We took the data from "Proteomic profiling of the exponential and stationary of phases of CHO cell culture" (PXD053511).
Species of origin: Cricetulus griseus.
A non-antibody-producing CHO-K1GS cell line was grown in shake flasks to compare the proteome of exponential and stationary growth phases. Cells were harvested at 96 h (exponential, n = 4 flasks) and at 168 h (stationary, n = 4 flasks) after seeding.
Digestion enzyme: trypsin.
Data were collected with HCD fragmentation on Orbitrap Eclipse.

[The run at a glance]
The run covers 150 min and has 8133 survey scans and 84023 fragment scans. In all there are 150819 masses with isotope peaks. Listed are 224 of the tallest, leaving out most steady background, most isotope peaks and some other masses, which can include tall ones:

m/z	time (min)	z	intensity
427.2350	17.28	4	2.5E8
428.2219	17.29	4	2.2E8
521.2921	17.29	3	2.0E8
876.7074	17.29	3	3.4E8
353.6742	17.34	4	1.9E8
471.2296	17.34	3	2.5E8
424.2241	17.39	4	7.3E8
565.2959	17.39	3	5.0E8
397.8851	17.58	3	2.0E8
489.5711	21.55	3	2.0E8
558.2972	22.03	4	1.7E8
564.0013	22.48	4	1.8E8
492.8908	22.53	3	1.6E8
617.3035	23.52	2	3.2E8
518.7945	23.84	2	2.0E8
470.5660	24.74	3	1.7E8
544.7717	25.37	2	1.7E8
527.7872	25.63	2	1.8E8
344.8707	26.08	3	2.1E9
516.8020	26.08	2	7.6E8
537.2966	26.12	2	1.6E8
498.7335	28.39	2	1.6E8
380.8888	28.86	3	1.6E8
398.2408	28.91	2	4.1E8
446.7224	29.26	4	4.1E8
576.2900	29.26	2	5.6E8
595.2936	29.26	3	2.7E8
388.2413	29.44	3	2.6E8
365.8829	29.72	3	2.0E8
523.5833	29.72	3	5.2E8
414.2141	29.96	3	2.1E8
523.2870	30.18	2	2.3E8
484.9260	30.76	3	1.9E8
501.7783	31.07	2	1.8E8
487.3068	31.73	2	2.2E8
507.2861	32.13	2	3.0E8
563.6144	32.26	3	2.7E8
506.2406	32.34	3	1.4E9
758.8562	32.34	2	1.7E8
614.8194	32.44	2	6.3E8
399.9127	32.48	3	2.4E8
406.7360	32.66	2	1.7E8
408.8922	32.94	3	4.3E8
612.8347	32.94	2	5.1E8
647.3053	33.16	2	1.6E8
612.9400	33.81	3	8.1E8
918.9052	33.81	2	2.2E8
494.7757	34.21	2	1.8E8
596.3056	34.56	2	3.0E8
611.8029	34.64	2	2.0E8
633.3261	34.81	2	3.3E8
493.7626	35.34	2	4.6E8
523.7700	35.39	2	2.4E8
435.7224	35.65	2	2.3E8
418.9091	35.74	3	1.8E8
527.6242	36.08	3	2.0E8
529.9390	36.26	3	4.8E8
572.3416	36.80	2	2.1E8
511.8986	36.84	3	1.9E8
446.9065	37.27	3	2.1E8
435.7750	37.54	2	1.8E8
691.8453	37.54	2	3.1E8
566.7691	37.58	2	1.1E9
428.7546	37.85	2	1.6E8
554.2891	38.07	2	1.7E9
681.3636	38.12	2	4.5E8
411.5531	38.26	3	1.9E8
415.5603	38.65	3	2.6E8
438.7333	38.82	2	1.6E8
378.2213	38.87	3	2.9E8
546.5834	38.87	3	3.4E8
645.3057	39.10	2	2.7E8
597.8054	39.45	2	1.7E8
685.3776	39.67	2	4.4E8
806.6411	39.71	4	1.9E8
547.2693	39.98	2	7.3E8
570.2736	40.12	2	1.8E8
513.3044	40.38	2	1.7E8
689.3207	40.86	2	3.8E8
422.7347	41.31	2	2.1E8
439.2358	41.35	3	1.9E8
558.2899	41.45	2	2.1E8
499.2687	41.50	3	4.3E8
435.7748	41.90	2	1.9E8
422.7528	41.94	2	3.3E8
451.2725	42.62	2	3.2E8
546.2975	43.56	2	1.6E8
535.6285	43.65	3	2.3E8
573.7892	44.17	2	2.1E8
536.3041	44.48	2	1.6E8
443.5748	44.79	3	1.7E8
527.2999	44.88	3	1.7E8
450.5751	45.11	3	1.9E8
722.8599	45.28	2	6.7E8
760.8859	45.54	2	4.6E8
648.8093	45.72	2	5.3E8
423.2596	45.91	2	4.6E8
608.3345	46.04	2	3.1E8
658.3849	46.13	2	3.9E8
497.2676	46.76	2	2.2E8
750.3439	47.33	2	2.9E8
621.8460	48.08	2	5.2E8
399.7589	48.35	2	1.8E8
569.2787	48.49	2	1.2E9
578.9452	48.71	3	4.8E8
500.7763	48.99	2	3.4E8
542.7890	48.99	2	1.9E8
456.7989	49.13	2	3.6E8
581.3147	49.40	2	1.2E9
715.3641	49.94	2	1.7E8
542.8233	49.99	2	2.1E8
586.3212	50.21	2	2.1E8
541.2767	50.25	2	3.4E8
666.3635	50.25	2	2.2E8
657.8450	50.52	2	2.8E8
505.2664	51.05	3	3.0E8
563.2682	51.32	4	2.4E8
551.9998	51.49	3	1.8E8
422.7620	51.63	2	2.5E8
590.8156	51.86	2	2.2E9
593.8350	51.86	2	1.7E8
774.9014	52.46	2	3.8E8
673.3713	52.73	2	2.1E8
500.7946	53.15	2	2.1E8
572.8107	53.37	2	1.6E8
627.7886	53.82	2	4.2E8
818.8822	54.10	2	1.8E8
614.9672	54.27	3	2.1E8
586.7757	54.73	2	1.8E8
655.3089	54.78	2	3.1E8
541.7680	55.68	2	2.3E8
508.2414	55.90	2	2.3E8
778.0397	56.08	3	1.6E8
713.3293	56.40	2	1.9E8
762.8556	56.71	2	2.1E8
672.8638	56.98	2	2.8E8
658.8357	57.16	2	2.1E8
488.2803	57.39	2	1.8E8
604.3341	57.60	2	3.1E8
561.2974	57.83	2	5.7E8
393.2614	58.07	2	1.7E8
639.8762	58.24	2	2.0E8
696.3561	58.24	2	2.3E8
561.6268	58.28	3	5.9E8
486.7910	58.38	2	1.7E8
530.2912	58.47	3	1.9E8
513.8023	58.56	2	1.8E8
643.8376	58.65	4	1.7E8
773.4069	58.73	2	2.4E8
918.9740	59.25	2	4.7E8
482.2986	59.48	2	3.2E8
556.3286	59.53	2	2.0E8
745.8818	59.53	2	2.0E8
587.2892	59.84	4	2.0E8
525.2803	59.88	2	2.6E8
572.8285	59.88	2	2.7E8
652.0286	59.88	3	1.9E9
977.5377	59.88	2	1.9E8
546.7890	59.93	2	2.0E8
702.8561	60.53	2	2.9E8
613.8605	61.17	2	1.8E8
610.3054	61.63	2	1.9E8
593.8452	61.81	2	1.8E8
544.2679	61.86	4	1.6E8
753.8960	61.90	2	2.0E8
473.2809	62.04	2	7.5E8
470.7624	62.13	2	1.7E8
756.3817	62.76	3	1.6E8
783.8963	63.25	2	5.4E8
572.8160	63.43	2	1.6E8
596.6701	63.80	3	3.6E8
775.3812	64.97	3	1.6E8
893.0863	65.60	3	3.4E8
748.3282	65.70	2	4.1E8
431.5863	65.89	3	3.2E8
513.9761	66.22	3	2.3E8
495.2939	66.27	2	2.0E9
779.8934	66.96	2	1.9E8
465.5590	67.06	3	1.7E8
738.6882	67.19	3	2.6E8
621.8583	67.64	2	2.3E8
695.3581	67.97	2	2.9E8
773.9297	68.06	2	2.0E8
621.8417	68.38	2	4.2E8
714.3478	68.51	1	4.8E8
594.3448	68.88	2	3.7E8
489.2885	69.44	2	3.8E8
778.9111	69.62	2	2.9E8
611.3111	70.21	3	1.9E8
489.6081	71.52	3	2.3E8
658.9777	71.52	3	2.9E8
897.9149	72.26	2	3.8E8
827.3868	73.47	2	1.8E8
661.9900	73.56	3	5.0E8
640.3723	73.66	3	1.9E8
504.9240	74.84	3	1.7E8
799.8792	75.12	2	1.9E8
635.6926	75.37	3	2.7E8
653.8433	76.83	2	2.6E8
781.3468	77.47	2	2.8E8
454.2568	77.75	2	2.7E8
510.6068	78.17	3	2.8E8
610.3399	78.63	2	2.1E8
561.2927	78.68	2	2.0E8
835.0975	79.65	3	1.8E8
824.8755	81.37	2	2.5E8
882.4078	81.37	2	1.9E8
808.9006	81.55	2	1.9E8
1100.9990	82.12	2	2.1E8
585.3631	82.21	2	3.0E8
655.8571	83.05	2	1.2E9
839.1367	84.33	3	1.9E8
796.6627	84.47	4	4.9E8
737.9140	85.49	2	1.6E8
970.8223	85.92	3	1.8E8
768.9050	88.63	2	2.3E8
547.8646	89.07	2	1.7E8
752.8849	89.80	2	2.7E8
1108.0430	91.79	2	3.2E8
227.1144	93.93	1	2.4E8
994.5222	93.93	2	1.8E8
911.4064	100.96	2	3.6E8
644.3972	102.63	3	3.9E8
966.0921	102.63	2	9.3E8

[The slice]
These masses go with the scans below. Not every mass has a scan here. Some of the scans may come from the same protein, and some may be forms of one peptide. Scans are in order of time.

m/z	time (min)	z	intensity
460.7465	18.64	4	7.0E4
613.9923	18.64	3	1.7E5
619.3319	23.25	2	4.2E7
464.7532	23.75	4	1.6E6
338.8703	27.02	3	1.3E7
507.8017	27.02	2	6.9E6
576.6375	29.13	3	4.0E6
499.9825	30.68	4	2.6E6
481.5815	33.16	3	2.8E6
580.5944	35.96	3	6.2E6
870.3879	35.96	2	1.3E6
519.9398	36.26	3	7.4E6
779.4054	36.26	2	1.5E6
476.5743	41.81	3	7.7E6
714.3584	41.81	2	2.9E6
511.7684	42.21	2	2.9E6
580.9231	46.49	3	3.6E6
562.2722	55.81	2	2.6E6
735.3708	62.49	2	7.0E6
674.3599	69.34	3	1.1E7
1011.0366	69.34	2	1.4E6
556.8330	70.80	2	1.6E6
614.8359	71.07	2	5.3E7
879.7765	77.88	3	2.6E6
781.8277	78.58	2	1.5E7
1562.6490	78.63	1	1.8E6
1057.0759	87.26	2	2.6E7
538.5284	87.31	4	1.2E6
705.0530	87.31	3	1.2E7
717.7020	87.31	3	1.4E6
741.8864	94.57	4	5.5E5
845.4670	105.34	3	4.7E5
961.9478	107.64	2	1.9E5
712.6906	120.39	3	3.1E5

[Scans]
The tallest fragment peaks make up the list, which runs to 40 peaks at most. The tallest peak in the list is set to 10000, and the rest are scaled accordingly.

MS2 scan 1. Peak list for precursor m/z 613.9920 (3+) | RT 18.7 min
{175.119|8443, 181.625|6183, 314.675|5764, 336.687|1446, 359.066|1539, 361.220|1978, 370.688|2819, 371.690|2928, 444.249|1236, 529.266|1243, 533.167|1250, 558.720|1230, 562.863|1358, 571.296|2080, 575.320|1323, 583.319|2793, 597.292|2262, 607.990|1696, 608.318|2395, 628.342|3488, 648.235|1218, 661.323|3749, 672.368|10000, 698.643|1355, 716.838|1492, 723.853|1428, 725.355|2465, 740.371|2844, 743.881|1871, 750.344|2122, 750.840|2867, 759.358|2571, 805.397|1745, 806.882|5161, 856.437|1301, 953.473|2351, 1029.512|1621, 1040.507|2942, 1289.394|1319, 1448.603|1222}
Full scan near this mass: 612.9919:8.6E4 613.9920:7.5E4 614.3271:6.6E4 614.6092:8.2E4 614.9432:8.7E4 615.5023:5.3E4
Marked peaks: 175.119 y1; 361.220 y3; 575.320 y5; 672.368 y6; 336.687 y6++; 444.249 y8++; 743.881 y15++; 856.437 y17++; 571.296 y17+++; 583.319 b6; 953.473 b10; 1040.507 b11; 740.371 b15++; 607.990 p-H2O+++; 608.318 p-NH3+++
Candidate peptides:
- KPQSAAPSADSKPVDVSR - 99%
Source protein: a variant or close relative of Aminoacyl tRNA synthase complex-interacting multifunctional protein 1 (AIMP1, O54873)

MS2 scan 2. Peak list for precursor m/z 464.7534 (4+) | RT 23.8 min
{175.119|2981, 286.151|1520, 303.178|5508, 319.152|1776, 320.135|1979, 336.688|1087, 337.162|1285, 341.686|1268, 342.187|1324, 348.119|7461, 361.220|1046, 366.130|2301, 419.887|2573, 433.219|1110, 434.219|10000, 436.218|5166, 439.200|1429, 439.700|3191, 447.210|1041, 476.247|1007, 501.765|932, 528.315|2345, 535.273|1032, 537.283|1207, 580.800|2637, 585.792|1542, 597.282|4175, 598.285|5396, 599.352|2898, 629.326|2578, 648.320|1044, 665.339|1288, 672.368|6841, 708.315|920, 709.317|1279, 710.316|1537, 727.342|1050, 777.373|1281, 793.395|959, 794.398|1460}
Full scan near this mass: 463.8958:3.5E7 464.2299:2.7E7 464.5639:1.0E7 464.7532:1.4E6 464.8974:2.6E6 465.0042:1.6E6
Marked peaks: 175.119 y1; 361.220 y3; 476.247 y4; 672.368 y6; 336.688 y6++; 501.765 y9++; 537.283 y10++; 580.800 y11++; 629.326 y12++; 419.887 y12+++; 528.315 b5; 599.352 b6
Candidate peptides:
- KLQSAAPSADSKPVDVSR - 99%
Source protein: Aminoacyl tRNA synthase complex-interacting multifunctional protein 1 (AIMP1, O54873)
Looks chimeric with: QAHLTNQYMQR, 3+, precursor 463.90. Ions: 303.178 y2; 337.162 b3; 434.219 y3; 597.282 y4; 665.339 b6; 793.395 b7

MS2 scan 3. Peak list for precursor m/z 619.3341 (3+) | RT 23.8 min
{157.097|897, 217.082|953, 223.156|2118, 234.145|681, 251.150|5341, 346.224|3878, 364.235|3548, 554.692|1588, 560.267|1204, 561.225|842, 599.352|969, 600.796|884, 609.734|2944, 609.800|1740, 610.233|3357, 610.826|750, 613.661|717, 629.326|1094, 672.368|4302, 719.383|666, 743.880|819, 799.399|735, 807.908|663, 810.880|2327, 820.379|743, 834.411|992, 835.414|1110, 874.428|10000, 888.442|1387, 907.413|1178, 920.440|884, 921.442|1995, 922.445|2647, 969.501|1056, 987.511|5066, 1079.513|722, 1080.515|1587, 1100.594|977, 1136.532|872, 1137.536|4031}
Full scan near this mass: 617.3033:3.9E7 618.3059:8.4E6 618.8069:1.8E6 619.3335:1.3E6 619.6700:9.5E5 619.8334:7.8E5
Same neutral mass as scan 2, in a different charge state and at about the same time. Shared peaks include scan 2's b6, y6 and y12++.
Marked peaks: 672.368 y6; 629.326 y12++; 743.880 y15++; 807.908 y16++; 599.352 b6; 969.501 b10; 799.399 y16-NH3++; 613.661 p-NH3+++
Candidate peptides:
- KLQSAAPSADSKPVDVSR - 90%
Source protein: Aminoacyl tRNA synthase complex-interacting multifunctional protein 1 (AIMP1, O54873)

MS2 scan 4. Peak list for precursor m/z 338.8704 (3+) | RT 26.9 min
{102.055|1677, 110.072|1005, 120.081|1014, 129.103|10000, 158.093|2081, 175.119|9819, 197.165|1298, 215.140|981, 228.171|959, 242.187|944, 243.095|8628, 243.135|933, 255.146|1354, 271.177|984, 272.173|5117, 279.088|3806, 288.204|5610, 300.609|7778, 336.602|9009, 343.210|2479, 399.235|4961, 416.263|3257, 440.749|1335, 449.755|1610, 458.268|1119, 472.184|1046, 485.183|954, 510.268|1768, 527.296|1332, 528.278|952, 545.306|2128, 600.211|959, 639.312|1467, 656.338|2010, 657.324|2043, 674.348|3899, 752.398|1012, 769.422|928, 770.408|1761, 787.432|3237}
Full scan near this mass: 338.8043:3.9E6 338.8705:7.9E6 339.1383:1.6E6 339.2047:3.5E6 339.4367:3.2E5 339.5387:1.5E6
Marked peaks: 175.119 y1; 288.204 y2; 416.263 y3; 545.306 y4; 674.348 y5; 787.432 y6; 458.268 y7++; 228.171 b2; 158.093 y1-NH3; 271.177 y2-NH3; 399.235 y3-NH3; 527.296 y4-H2O; 528.278 y4-NH3; 656.338 y5-H2O; 657.324 y5-NH3; 769.422 y6-H2O; 770.408 y6-NH3; 449.755 y7-NH3++; 215.140 int(LE-CO); 242.187 int(KL); 243.135 int(LE); 102.055 E immonium
Candidate peptides:
- VKLEEQLR - 99%
Source protein: GrpE protein homolog (I79_002045, G3GWC4)

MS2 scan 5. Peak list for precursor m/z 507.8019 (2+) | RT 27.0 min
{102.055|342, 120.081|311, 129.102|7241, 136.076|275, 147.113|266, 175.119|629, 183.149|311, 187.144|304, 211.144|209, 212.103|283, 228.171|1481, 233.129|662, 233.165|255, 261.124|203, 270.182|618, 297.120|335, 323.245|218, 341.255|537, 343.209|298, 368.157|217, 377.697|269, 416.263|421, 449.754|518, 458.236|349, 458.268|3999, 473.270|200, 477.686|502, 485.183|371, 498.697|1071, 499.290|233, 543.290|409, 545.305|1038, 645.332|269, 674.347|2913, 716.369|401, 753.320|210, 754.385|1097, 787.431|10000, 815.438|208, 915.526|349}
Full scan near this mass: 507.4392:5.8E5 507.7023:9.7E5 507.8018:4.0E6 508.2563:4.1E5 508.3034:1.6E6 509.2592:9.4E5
The same neutral mass as scan 4, at another charge and at about the same time. The peaks in common include that scan's b2, y1, y3, y4, y5, y6 and y7++.
Marked peaks: 175.119 y1; 416.263 y3; 545.305 y4; 674.347 y5; 787.431 y6; 915.526 y7; 458.268 y7++; 228.171 b2; 341.255 b3; 449.754 y7-NH3++; 211.144 b2-NH3; 323.245 b3-H2O; 499.290 p-NH3++; 102.055 E immonium
Candidate peptides:
- VKLEEQLR - 99%
Source protein: GrpE protein homolog (I79_002045, G3GWC4)

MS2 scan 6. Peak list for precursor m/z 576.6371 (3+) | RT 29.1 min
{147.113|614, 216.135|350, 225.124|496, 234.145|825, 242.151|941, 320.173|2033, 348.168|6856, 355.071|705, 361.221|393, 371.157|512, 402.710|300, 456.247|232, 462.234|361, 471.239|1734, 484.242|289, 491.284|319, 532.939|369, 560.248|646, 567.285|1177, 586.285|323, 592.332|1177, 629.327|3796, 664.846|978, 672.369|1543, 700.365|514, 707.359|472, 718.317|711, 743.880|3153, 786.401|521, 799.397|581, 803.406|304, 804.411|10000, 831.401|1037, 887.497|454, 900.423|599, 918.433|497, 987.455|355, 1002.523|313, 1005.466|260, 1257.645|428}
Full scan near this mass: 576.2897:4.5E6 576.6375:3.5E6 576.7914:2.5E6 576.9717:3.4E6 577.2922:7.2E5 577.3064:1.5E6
Compared with scan 3, the neutral mass is about 128.09 Da lighter. Shared peaks include scan 3's y6, y12++ and y15++.
Marked peaks: 361.221 y3; 672.369 y6; 887.497 y8; 1002.523 y9; 1257.645 y12; 629.327 y12++; 664.846 y13++; 700.365 y14++; 743.880 y15++; 242.151 b2; 799.397 y16-NH3++; 225.124 b2-NH3; 371.157 int(PSAD); 586.285 int(PSADSK)
Candidate peptides:
- LQSAAPSADSKPVDVSR - 99%
Source protein: Aminoacyl tRNA synthase complex-interacting multifunctional protein 1 (AIMP1, O54873)

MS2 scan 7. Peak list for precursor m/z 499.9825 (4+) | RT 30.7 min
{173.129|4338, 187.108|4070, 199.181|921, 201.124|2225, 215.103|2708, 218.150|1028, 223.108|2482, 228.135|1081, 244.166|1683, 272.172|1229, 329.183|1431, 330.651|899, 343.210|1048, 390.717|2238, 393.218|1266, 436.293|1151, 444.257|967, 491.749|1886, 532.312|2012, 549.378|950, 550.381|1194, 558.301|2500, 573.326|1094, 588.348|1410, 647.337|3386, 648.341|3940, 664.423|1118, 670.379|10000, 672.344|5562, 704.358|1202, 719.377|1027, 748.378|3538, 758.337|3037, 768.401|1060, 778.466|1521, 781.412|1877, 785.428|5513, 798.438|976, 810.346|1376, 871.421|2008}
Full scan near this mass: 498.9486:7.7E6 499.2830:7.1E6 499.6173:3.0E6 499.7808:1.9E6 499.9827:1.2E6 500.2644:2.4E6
Marked peaks: none
Candidate peptides: unassigned

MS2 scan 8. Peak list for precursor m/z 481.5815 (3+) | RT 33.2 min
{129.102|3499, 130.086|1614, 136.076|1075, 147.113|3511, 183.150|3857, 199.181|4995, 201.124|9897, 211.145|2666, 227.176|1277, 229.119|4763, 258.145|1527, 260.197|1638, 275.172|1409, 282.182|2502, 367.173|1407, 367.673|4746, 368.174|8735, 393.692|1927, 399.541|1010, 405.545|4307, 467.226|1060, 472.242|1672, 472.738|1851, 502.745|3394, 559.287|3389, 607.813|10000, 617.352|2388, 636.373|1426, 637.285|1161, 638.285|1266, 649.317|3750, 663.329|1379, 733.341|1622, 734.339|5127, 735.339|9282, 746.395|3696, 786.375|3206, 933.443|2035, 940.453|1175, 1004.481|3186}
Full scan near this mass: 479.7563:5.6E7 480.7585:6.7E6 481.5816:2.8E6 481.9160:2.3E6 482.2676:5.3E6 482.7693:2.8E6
Marked peaks: 147.113 y1; 275.172 y2; 649.317 y6; 786.375 y7; 393.692 y7++; 933.443 y8; 467.226 y8++; 1004.481 y9; 502.745 y9++; 559.287 y10++; 607.813 y11++; 405.545 y11+++; 229.119 b2; 129.102 y1-H2O; 130.086 y1-NH3; 258.145 y2-NH3; 663.329 y12-H2O++; 201.124 a2; 183.150 int(PL-CO); 211.145 int(PL); 282.182 int(PLA)
Candidate peptides:
- VEPLAFHGTSEQK - 99%
Source protein: Beta-hexosaminidase (H671_4g11851, A0A061I8U9)

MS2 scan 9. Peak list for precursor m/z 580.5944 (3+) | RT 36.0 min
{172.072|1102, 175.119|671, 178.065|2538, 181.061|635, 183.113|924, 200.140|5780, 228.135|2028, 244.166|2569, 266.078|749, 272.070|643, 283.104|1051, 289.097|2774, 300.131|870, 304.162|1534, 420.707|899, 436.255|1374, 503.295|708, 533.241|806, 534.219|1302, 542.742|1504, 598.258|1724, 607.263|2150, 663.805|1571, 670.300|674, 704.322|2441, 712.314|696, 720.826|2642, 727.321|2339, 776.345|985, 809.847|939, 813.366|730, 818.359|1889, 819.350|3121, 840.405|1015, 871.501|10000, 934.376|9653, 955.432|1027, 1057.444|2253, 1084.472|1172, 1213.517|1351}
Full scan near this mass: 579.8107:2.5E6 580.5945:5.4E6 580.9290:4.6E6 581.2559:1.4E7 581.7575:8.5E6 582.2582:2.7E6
Marked peaks: 244.166 y2; 533.241 y4; 670.300 y5; 727.321 y6; 840.405 y7; 420.707 y7++; 955.432 y8; 1084.472 y9; 542.742 y9++; 1213.517 y10; 607.263 y10++; 663.805 y11++; 720.826 y12++; 813.366 y14++; 172.072 b2; 300.131 b3; 598.258 y10-H2O++; 712.314 y12-NH3++; 776.345 y13-NH3++; 283.104 b3-NH3
Candidate peptides:
- NGQNLEEDLGHC[+57.0215]EPK - 99%
Source protein: GrpE protein homolog (I79_002045, G3GWC4)
Looks chimeric with: NLDDGIDDER, 2+, precursor 581.26. Ions: 175.119 y1; 228.135 b2; 304.162 y2; 534.219 y4; 704.322 y6; 819.350 y7; 934.376 y8

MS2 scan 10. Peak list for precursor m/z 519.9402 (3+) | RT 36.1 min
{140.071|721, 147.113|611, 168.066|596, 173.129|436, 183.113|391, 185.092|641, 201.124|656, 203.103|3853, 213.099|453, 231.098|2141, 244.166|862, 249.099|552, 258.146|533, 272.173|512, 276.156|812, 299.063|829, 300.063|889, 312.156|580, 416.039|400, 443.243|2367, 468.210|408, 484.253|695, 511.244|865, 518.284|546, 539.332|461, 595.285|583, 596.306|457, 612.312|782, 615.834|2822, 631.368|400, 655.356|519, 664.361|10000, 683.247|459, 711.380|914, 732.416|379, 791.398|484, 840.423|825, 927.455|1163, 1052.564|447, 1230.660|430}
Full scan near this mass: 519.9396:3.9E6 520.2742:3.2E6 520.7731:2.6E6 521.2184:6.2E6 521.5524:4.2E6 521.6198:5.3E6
Marked peaks: 147.113 y1; 276.156 y2; 203.103 y3++; 518.284 y4; 631.368 y5; 732.416 y6; 1230.660 y11; 615.834 y11++; 664.361 y12++; 443.243 y12+++; 231.098 b2; 258.146 y2-H2O; 655.356 y12-H2O++; 185.092 int(PS); 468.210 int(PPSAD); 596.306 int(PPSADK)
Candidate peptides:
- TEPPSADKTLLEEK - 99%
Source protein: GrpE protein homolog (I79_002045, G3GWC4)

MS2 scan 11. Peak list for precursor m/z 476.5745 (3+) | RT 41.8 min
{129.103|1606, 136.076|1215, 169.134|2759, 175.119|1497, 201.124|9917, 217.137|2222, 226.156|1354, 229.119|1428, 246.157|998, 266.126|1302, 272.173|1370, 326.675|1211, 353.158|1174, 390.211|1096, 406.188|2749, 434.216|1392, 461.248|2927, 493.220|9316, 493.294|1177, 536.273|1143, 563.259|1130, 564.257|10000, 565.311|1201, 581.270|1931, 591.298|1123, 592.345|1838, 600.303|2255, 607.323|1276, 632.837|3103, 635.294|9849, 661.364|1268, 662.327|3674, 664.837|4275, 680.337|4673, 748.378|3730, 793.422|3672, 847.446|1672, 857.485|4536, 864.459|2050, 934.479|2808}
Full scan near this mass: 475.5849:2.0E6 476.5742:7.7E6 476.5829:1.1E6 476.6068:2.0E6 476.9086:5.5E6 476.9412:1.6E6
Marked peaks: 175.119 y1; 246.157 y2; 406.188 y3; 493.220 y4; 564.257 y5; 635.294 y6; 748.378 y7; 847.446 y8; 934.479 y9; 536.273 y10++; 600.303 y12++; 229.119 b2; 581.270 b6; 680.337 b7; 793.422 b8; 864.459 b9; 591.298 y12-H2O++; 563.259 b6-H2O; 662.327 b7-H2O; 201.124 a2; 266.126 int(GAH); 353.158 int(GAHS)
Candidate peptides:
- DLGAHSVLAASC[+57.0215]AR - 99%
Source protein: Protein THEM6 (Them6, G3I916)
Looks chimeric with: LMTPKPVSIATNR, 3+, precursor 476.61. Ions: 390.211 y3; 461.248 y4; 661.364 y6; 857.485 y8

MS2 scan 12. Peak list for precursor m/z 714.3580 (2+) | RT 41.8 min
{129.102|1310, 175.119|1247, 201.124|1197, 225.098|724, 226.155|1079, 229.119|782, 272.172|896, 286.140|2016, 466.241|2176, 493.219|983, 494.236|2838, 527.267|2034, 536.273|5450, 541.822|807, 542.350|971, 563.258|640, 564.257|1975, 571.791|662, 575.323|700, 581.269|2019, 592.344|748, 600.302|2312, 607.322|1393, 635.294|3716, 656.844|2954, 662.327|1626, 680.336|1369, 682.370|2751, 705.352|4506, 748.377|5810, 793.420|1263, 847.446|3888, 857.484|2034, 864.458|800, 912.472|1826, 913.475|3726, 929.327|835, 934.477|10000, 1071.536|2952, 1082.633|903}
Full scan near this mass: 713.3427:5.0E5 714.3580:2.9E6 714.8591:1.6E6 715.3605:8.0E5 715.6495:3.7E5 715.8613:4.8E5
Same neutral mass as scan 11, in a different charge state and at about the same time. Recurring here: scan 11's y4, y5, y6, y7, y8, y9, y10++ and y12++.
Marked peaks: 175.119 y1; 493.219 y4; 564.257 y5; 635.294 y6; 748.377 y7; 847.446 y8; 934.477 y9; 1071.536 y10; 536.273 y10++; 571.791 y11++; 600.302 y12++; 656.844 y13++; 229.119 b2; 286.140 b3; 494.236 b5; 581.269 b6; 680.336 b7; 793.420 b8; 864.458 b9; 527.267 y10-H2O++; 563.258 b6-H2O; 662.327 b7-H2O; 201.124 a2; 466.241 a5; 705.352 p-H2O++; 225.098 int(HS)
Candidate peptides:
- DLGAHSVLAASC[+57.0215]AR - 99%
Source protein: Protein THEM6 (Them6, G3I916)

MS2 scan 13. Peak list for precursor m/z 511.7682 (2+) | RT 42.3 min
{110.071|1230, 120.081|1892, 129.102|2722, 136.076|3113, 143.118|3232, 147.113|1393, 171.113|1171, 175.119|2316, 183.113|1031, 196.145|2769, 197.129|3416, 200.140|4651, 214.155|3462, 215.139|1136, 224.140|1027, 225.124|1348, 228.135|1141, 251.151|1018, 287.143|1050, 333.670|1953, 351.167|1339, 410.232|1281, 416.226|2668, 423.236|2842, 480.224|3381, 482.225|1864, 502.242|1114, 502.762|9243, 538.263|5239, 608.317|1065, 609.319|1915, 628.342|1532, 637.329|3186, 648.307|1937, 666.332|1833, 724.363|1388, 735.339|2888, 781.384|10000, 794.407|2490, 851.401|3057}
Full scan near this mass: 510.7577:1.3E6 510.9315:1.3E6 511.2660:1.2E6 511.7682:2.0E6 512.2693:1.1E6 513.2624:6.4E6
Marked peaks: 175.119 y1; 423.236 y3; 538.263 y4; 637.329 y5; 724.363 y6; 781.384 y7; 224.140 b2-H2O; 225.124 b2-NH3; 214.155 a2; 502.762 p-H2O++; 143.118 int(IG-CO); 171.113 int(IG); 120.081 F immonium
Candidate peptides:
- QIGSVDTFR - 99%
Source protein: Sialidase-1 (Neu1, B8Y440)

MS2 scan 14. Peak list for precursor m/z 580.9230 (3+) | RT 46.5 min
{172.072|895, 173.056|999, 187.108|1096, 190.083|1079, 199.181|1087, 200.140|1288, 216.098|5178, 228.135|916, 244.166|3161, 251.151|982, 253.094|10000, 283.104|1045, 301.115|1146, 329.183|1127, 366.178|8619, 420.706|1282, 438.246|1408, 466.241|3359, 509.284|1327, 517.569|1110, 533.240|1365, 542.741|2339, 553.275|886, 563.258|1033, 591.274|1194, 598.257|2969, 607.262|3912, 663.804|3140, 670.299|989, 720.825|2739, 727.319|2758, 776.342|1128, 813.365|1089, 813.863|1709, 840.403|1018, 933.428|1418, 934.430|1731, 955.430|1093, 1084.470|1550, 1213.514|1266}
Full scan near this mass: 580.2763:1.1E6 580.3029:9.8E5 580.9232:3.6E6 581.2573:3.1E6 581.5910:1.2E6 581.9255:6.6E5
Relative to scan 9, the neutral mass is about 0.99 Da heavier. Recurring here: scan 9's y8, y9, y9++, y10, y10++, y11++, y12++ and y14++. Shifted by that mass: that scan's b2 to 173.056, b3 to 301.115.
Marked peaks: 244.166 y2; 187.108 y3++; 533.240 y4; 670.299 y5; 727.319 y6; 840.403 y7; 420.706 y7++; 955.430 y8; 1084.470 y9; 542.741 y9++; 1213.514 y10; 607.262 y10++; 663.804 y11++; 720.825 y12++; 813.365 y14++; 173.056 b2; 301.115 b3; 598.257 y10-H2O++; 776.342 y13-NH3++; 283.104 b3-H2O; 200.140 int(NL-CO); 228.135 int(NL); 813.863 y14++ iso1
Candidate peptides:
- N[+0.9840]GQNLEEDLGHC[+57.0215]EPK - 95%
Source protein: GrpE protein homolog (I79_002045, G3GWC4)

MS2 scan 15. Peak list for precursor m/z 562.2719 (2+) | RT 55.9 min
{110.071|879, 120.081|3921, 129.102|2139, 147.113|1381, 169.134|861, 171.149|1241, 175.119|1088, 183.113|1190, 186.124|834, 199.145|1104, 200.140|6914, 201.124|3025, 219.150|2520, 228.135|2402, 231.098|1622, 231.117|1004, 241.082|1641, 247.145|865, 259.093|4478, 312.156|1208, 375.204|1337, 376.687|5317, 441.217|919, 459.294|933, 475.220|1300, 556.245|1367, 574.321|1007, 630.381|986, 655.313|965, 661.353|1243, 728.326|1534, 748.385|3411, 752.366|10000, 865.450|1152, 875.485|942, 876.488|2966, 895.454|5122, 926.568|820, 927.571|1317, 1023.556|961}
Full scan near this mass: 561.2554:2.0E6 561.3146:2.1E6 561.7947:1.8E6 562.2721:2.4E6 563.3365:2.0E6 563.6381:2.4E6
Marked peaks: 147.113 y1; 441.217 y3; 556.245 y4; 655.313 y5; 752.366 y6; 376.687 y6++; 865.450 y7; 259.093 b2; 129.102 y1-H2O; 241.082 b2-H2O; 231.098 a2; 312.156 int(PVD); 475.220 int(PVDY)
Candidate peptides:
- EEIPVDYMK - 99%
Source protein: Beta-hexosaminidase (H671_4g11851, A0A061I8U9)

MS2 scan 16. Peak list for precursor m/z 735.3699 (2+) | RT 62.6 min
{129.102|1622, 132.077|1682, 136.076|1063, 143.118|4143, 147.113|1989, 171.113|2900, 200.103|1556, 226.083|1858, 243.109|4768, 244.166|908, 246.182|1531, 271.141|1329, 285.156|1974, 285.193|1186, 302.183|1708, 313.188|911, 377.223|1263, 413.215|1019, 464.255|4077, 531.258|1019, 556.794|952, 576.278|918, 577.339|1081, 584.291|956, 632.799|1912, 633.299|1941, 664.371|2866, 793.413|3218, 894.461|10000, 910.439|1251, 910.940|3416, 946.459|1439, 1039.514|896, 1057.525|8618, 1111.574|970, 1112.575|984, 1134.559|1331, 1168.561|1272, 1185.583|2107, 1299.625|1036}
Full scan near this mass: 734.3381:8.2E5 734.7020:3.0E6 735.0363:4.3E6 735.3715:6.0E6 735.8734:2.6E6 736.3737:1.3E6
Marked peaks: 147.113 y1; 246.182 y2; 377.223 y3; 464.255 y4; 577.339 y5; 664.371 y6; 793.413 y7; 894.461 y8; 1057.525 y9; 1185.583 y10; 1299.625 y11; 171.113 b2; 285.156 b3; 413.215 b4; 576.278 b5; 129.102 y1-H2O; 1039.514 y9-H2O; 1168.561 y10-NH3; 584.291 y10-H2O++; 143.118 a2; 243.109 int(NQ); 136.076 Y immonium
Candidate peptides:
- GLNQYTESISMVK - 99%
Source protein: Sialidase-1 (Neu1, B8Y440)

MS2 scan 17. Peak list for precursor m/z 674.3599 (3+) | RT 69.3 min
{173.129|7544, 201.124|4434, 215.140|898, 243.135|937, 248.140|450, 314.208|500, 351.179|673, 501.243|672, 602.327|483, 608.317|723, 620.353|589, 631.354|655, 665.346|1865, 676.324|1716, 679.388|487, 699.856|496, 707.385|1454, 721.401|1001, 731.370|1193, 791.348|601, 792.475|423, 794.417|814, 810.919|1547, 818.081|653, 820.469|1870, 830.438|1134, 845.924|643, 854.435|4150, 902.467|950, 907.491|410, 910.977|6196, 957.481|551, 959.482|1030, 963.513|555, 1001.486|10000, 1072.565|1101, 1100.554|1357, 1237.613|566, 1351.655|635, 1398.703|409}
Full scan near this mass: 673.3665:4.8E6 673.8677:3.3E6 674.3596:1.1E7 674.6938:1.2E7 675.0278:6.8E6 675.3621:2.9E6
Marked peaks: 676.324 y5; 791.348 y6; 1001.486 y8; 501.243 y8++; 1100.554 y9; 1237.613 y10; 1351.655 y11; 810.919 y14++; 854.435 y15++; 910.977 y16++; 201.124 b2; 314.208 b3; 845.924 y15-NH3++; 902.467 y16-NH3++; 794.417 b15-NH3++; 173.129 a2; 351.179 int(VNH)
Candidate peptides:
- TVISGLVNHVPLDQMQNR - 99%
Source protein: Aminoacyl tRNA synthase complex-interacting multifunctional protein 1 (AIMP1, O54873)
Looks chimeric with: QFLEVELDQAR, 2+, precursor 674.35. Ions: 602.327 y5; 731.370 y6; 830.438 y7; 959.482 y8; 1072.565 y9

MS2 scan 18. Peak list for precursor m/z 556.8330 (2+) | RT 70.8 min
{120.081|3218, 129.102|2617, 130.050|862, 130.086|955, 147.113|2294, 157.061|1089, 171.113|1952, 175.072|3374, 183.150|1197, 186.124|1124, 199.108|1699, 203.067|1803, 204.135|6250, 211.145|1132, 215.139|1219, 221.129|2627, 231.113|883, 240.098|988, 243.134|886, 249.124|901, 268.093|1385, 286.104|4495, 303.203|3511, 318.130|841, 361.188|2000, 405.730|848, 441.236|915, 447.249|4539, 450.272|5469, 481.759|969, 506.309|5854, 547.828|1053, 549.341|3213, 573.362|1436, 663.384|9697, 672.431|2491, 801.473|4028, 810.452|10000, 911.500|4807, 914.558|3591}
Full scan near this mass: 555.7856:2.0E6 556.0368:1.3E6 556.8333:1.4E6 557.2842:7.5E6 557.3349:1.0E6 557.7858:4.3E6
Marked peaks: 147.113 y1; 573.362 y5; 672.431 y6; 801.473 y7; 914.558 y8; 506.309 y9++; 199.108 b2; 441.236 b4; 129.102 y1-H2O; 130.086 y1-NH3; 171.113 a2; 547.828 p-H2O++
Candidate peptides:
- TPLEVALLEK - 99%
Source protein: Proteasome assembly chaperone 1 (Psmg1, G3I054)
Looks chimeric with: DSTFNVFVGK, 2+, precursor 557.28. Ions: 203.067 b2; 204.135 y2; 303.203 y3; 450.272 y4; 549.341 y5; 663.384 y6; 810.452 y7; 911.500 y8

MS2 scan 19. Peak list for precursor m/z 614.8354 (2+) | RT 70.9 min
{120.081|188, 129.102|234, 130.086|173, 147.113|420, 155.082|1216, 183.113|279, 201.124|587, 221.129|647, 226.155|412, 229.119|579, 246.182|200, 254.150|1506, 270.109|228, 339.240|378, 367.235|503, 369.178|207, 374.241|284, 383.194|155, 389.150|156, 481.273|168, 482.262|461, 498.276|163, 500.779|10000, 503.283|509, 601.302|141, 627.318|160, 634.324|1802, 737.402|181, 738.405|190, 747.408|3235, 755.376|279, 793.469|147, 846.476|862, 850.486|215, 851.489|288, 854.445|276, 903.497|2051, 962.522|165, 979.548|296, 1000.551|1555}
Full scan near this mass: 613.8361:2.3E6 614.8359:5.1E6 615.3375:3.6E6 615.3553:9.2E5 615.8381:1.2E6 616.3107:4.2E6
Marked peaks: 147.113 y1; 246.182 y2; 374.241 y3; 503.283 y4; 634.324 y5; 747.408 y6; 846.476 y7; 903.497 y8; 1000.551 y9; 500.779 y9++; 229.119 b2; 383.194 b4; 482.262 b5; 129.102 y1-H2O; 130.086 y1-NH3; 201.124 a2; 155.082 int(PG); 254.150 int(PGV); 270.109 int(DPG); 367.235 int(PGVI); 369.178 int(DPGV); 389.150 int(MEQ); 498.276 int(PGVIM); 627.318 int(PGVIME)
Candidate peptides:
- LDPGVIMEQVK - 99%
Source protein: Mitochondrial import inner membrane translocase subunit (Timm13, A0A3L7HHK7)

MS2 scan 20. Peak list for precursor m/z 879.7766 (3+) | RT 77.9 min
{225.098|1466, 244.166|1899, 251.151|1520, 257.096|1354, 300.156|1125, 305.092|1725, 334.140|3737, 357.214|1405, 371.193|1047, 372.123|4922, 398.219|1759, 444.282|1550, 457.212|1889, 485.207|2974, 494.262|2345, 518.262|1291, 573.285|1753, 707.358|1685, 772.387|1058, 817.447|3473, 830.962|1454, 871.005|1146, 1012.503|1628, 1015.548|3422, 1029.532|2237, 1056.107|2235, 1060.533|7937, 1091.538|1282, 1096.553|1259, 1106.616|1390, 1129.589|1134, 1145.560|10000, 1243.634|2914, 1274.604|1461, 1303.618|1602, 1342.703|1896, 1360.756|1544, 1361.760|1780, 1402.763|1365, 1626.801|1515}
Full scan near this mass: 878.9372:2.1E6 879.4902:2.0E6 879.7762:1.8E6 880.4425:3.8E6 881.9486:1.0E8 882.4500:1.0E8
Marked peaks: 444.282 y4; 817.447 y7; 1029.532 y9; 1626.801 y14; 1060.533 y19++; 334.140 b3; 518.262 b5; 1012.503 y9-NH3; 300.156 int(DLA); 494.262 int(PPEAV)
Candidate peptides:
- AFDLAPPEAVPEQKDPDPEFPTVK - 90%
Source protein: Phosphoglucomutase-2 (Pgm2, G3IFE7)

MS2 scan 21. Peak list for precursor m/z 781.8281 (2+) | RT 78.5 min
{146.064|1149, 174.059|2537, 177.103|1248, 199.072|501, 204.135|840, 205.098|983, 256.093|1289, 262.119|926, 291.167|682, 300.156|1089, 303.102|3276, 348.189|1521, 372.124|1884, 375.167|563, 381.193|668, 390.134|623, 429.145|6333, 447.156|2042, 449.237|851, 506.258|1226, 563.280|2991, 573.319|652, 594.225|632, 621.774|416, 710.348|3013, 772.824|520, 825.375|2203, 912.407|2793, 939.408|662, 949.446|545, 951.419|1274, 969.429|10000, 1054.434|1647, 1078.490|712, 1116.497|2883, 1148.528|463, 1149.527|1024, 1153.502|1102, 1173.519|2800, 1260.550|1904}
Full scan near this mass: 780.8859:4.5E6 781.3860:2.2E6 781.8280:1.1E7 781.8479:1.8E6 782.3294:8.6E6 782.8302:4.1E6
Marked peaks: 204.135 y2; 291.167 y3; 348.189 y4; 449.237 y5; 506.258 y6; 563.280 y7; 710.348 y8; 825.375 y9; 912.407 y10; 969.429 y11; 1116.497 y12; 1173.519 y13; 1260.550 y14; 174.059 b1; 303.102 b2; 390.134 b3; 447.156 b4; 594.225 b5; 951.419 y11-H2O; 621.774 y14-H2O++; 372.124 b3-H2O; 429.145 b4-H2O; 146.064 a1; 772.824 p-H2O++
Candidate peptides:
- [+42.0106]-MESGFGSDFGGTGSGK - 99%
Source protein: Mitochondrial import inner membrane translocase subunit (Timm13, A0A3L7HHK7)
Looks chimeric with: GFGFVDFNSEEDAK, 2+, precursor 781.35. Ions: 205.098 b2; 262.119 b3; 939.408 y8; 1054.434 y9; 1153.502 y10

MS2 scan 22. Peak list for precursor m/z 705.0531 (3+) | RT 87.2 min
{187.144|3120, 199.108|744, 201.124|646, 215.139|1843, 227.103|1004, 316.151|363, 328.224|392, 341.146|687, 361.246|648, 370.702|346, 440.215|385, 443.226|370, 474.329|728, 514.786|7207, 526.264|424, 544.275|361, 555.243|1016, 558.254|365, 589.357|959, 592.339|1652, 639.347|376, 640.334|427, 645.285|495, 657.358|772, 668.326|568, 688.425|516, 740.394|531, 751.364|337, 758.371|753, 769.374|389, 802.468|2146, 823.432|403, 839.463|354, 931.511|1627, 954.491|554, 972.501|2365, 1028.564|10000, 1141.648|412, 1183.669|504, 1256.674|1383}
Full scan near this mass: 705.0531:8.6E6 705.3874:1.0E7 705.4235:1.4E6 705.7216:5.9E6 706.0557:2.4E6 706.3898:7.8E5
Marked peaks: 361.246 y3; 474.329 y4; 589.357 y5; 688.425 y6; 802.468 y7; 931.511 y8; 1028.564 y9; 514.786 y9++; 1141.648 y10; 1256.674 y11; 215.139 b2; 328.224 b3; 657.358 b6; 972.501 b9; 639.347 b6-H2O; 640.334 b6-NH3; 740.394 b7-H2O; 839.463 b8-H2O; 954.491 b9-H2O; 187.144 a2; 199.108 int(PE-CO); 201.124 int(LS); 227.103 int(PE); 316.151 int(TVD); 341.146 int(PEN); 440.215 int(PENV); 443.226 int(LSNQ); 555.243 int(PENVD); 668.326 int(PENVDI)
Candidate peptides:
- TILSNQTVDIPENVDITLK - 99%
Source protein: Large ribosomal subunit protein uL6 (I79_002692, G3GY37)

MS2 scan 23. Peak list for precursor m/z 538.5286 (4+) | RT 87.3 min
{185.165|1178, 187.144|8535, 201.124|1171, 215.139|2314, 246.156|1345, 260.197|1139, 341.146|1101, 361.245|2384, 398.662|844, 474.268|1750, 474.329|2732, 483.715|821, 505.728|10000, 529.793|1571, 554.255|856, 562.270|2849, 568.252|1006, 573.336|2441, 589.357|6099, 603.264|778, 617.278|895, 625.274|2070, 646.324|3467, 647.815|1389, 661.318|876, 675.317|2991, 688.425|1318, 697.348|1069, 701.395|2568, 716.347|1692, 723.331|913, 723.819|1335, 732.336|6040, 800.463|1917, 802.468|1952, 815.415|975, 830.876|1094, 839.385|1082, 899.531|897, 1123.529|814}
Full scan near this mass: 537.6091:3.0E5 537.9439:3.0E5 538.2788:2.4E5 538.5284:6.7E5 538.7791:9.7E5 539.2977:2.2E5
Against scan 22, this peptide measures about 37.95 Da heavier. The peaks in common include that scan's b2, y3, y4, y5, y6 and y7.
Marked peaks: 260.197 y2; 361.245 y3; 474.329 y4; 589.357 y5; 688.425 y6; 802.468 y7; 647.815 y11++; 697.348 y12++; 215.139 b2; 1123.529 b10; 187.144 a2; 341.146 int(PEN)
Candidate peptides:
- TILSNQTVDIPENVDITLK and a calcium ion in place of two protons (+37.947 Da), position not fixed by the fragments - 90%
Source protein: Large ribosomal subunit protein uL6 (I79_002692, G3GY37)

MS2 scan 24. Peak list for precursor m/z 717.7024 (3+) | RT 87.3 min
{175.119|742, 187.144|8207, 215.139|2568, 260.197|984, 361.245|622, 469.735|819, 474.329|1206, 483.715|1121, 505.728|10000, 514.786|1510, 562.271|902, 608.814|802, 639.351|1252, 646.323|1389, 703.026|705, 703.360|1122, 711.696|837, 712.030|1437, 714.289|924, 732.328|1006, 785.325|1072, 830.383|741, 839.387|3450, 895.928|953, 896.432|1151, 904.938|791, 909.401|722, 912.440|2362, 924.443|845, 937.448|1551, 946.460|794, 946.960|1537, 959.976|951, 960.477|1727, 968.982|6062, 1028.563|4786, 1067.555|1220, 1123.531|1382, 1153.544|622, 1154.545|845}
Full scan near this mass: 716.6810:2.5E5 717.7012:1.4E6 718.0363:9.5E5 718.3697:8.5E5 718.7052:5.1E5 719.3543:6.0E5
Marked peaks: 260.197 y2; 361.245 y3; 474.329 y4; 1028.563 y9; 514.786 y9++; 912.440 y16++; 968.982 y17++; 646.323 y17+++; 215.139 b2; 1123.531 b10; 959.976 y17-H2O++; 960.477 y17-NH3++; 639.351 b6-H2O; 187.144 a2; 711.696 p-H2O+++; 712.030 p-NH3+++
Candidate peptides:
- TILSNQTVDIPENVDITLK + a calcium ion in place of two protons (+37.947 Da) (site open) - 40%
- something unlisted - 60%
Source protein: Large ribosomal subunit protein uL6 (I79_002692, G3GY37), if the peptide is right

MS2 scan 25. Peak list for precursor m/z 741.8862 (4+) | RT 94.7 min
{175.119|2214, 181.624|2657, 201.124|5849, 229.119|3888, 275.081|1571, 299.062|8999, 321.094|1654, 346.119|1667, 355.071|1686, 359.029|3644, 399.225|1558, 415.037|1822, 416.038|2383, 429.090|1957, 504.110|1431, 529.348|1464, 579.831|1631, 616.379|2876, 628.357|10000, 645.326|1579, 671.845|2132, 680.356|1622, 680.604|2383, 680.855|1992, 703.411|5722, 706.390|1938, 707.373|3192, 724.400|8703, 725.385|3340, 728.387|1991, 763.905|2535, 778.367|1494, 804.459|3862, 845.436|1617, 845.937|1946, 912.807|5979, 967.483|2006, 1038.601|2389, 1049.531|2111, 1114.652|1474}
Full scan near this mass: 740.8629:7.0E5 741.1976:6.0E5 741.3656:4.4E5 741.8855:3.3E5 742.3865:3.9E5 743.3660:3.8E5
Marked peaks: 175.119 y1; 529.348 y4; 616.379 y5; 703.411 y6; 804.459 y7; 912.807 y23+++; 229.119 b2; 201.124 a2
Candidate peptides:
- VEPPELPEDLKHWIAYNETSSQLLR - 90%
Source protein: Protein THEM6 (Them6, G3I916)

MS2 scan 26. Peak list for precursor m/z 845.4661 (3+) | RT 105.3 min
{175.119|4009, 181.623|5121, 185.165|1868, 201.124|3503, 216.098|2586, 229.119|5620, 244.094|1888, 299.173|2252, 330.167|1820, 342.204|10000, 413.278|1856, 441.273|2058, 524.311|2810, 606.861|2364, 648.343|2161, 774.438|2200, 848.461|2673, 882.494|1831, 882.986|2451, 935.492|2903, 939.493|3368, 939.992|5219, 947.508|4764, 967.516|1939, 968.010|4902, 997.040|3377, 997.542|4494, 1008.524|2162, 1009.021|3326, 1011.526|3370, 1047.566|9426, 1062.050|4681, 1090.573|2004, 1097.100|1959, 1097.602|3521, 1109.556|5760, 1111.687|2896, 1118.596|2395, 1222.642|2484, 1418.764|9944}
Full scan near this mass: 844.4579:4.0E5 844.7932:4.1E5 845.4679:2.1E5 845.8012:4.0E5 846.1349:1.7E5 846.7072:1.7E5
Marked peaks: 648.343 y5; 848.461 y7; 935.492 y8; 1109.556 y10; 1222.642 y11; 1418.764 y13; 882.986 y16++; 947.508 y17++; 997.040 y18++; 1047.566 y19++; 1097.100 y20++; 229.119 b2; 342.204 b3; 441.273 b4; 524.311 b5-H2O; 201.124 a2; 413.278 a4; 330.167 int(TVE); 997.542 y18++ iso1; 1097.602 y20++ iso1
Candidate peptides:
- LDLVTVEAFKPVLSSSSLEC[+57.0215]LVK - 99%
Source protein: Proteasome assembly chaperone 1 (Psmg1, G3I054)

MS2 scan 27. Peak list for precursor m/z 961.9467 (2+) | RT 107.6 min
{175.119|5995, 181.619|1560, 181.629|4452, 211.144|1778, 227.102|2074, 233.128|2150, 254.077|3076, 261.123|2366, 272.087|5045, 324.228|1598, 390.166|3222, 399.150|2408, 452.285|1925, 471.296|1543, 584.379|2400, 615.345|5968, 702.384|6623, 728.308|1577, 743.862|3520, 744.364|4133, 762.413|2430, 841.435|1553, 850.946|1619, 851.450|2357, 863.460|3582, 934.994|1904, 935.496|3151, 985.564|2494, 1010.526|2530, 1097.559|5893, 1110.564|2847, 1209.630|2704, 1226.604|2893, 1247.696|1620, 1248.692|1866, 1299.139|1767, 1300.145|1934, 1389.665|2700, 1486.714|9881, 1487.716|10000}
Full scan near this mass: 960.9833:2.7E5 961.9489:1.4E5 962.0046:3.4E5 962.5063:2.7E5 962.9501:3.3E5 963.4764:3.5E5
Marked peaks: 175.119 y1; 615.345 y5; 762.413 y6; 863.460 y7; 1010.526 y8; 1097.559 y9; 1226.604 y10; 1389.665 y11; 1486.714 y12; 743.862 y12++; 272.087 b3-H2O; 390.166 int(PYE); 744.364 y12++ iso1; 1487.716 y12 iso1
Candidate peptides:
- DSSFPYESFTFPELTR - 99%
Source protein: Beta-hexosaminidase (H671_4g11851, A0A061I8U9)

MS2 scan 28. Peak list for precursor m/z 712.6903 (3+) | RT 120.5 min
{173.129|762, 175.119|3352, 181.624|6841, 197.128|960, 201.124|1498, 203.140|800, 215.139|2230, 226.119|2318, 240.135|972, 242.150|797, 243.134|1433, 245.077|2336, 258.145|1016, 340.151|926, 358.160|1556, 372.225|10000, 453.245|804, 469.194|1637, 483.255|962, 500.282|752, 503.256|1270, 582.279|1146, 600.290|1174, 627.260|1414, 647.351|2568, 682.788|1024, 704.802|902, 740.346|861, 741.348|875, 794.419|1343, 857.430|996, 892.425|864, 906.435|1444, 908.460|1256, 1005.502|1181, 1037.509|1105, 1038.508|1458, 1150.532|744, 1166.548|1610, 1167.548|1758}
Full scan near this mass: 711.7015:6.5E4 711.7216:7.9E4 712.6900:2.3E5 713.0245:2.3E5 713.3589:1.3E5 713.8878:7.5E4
Marked peaks: 372.225 y3; 500.282 y4; 647.351 y5; 794.419 y6; 908.460 y7; 1037.509 y8; 1166.548 y9; 243.134 b2; 358.160 b3; 600.290 b5; 857.430 b8; 258.145 y2-NH3; 483.255 y4-NH3; 340.151 b3-H2O; 469.194 b4-H2O; 582.279 b5-H2O; 215.139 a2; 226.119 int(QP); 245.077 int(DE); 1167.548 y9 iso1
Candidate peptides:
- ELDELVSAIEENFFQPQK - 99%
Source protein: Phosphoglucomutase-2 (Pgm2, G3IFE7)

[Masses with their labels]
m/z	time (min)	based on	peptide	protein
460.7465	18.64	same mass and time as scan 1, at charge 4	KPQSAAPSADSKPVDVSR	a variant or close relative of AIMP1
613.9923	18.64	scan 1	KPQSAAPSADSKPVDVSR	a variant or close relative of AIMP1
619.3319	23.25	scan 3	KLQSAAPSADSKPVDVSR	AIMP1
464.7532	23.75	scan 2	KLQSAAPSADSKPVDVSR	AIMP1
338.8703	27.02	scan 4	VKLEEQLR	GrpE protein homolog (G3GWC4)
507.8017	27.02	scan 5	VKLEEQLR	GrpE protein homolog (G3GWC4)
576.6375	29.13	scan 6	LQSAAPSADSKPVDVSR	AIMP1
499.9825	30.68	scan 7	unlabelled	-
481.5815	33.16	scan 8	VEPLAFHGTSEQK	Beta-hexosaminidase (A0A061I8U9)
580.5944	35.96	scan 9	NGQNLEEDLGHC[+57.0215]EPK	GrpE protein homolog (G3GWC4)
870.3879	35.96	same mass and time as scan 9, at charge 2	NGQNLEEDLGHC[+57.0215]EPK	GrpE protein homolog (G3GWC4)
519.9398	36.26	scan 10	TEPPSADKTLLEEK	GrpE protein homolog (G3GWC4)
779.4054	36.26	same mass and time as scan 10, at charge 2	TEPPSADKTLLEEK	GrpE protein homolog (G3GWC4)
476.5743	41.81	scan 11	DLGAHSVLAASC[+57.0215]AR	Them6
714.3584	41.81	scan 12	DLGAHSVLAASC[+57.0215]AR	Them6
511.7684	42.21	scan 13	QIGSVDTFR	Neu1
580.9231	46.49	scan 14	N[+0.9840]GQNLEEDLGHC[+57.0215]EPK	GrpE protein homolog (G3GWC4)
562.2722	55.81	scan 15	EEIPVDYMK	Beta-hexosaminidase (A0A061I8U9)
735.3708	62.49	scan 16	GLNQYTESISMVK	Neu1
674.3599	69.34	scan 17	TVISGLVNHVPLDQMQNR	AIMP1
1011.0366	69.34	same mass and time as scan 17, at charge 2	TVISGLVNHVPLDQMQNR	AIMP1
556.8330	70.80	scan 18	TPLEVALLEK	Psmg1
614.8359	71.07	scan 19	LDPGVIMEQVK	Timm13
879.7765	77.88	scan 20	AFDLAPPEAVPEQKDPDPEFPTVK	Pgm2
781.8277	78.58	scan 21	[+42.0106]-MESGFGSDFGGTGSGK	Timm13
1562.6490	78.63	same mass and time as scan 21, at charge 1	[+42.0106]-MESGFGSDFGGTGSGK	Timm13
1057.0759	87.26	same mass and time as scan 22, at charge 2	TILSNQTVDIPENVDITLK	Large ribosomal subunit protein uL6 (G3GY37)
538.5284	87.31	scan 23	TILSNQTVDIPENVDITLK with a calcium ion in place of two protons (+37.947 Da) (unlocalised)	Large ribosomal subunit protein uL6 (G3GY37)
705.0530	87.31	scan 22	TILSNQTVDIPENVDITLK	Large ribosomal subunit protein uL6 (G3GY37)
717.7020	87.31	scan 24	TILSNQTVDIPENVDITLK, carrying a calcium ion in place of two protons (+37.947 Da) at an undetermined site (only a guess)	Large ribosomal subunit protein uL6 (G3GY37), if the peptide is right
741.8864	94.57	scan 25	VEPPELPEDLKHWIAYNETSSQLLR	Them6
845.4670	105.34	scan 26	LDLVTVEAFKPVLSSSSLEC[+57.0215]LVK	Psmg1
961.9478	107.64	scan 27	DSSFPYESFTFPELTR	Beta-hexosaminidase (A0A061I8U9)
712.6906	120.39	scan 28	ELDELVSAIEENFFQPQK	Pgm2

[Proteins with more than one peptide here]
- Scans 1, 2, 3, 6 and 17: 4 peptides of Aminoacyl tRNA synthase complex-interacting multifunctional protein 1 (AIMP1, O54873) or of its close relatives.
- Scans 4, 5, 9, 10 and 14: 3 peptides of GrpE protein homolog (I79_002045, G3GWC4). These scans cover residues 90-126 of its 271 residues.
- Scans 8, 15 and 27: 3 peptides of Beta-hexosaminidase (H671_4g11851, A0A061I8U9). These scans cover residues 226-241, 411-419 and 454-466 of its 546 residues.
- Scans 11, 12 and 25: 2 peptides of Protein THEM6 (Them6, G3I916). These scans cover residues 93-106 and 172-196 of its 208 residues.
- Scans 13 and 16: 2 peptides of Sialidase-1 (Neu1, B8Y440). These scans cover residues 65-73 and 391-403 of its 410 residues.
- Scans 18 and 26: 2 peptides of Proteasome assembly chaperone 1 (Psmg1, G3I054). These scans cover residues 57-66 and 243-265 of its 289 residues.
- Scans 19 and 21: 2 peptides of Mitochondrial import inner membrane translocase subunit (Timm13, A0A3L7HHK7). These scans cover residues 1-27 of its 95 residues.
- Scans 20 and 28: 2 peptides of Phosphoglucomutase-2 (Pgm2, G3IFE7). These scans cover residues 277-300 and 595-612 of its 620 residues.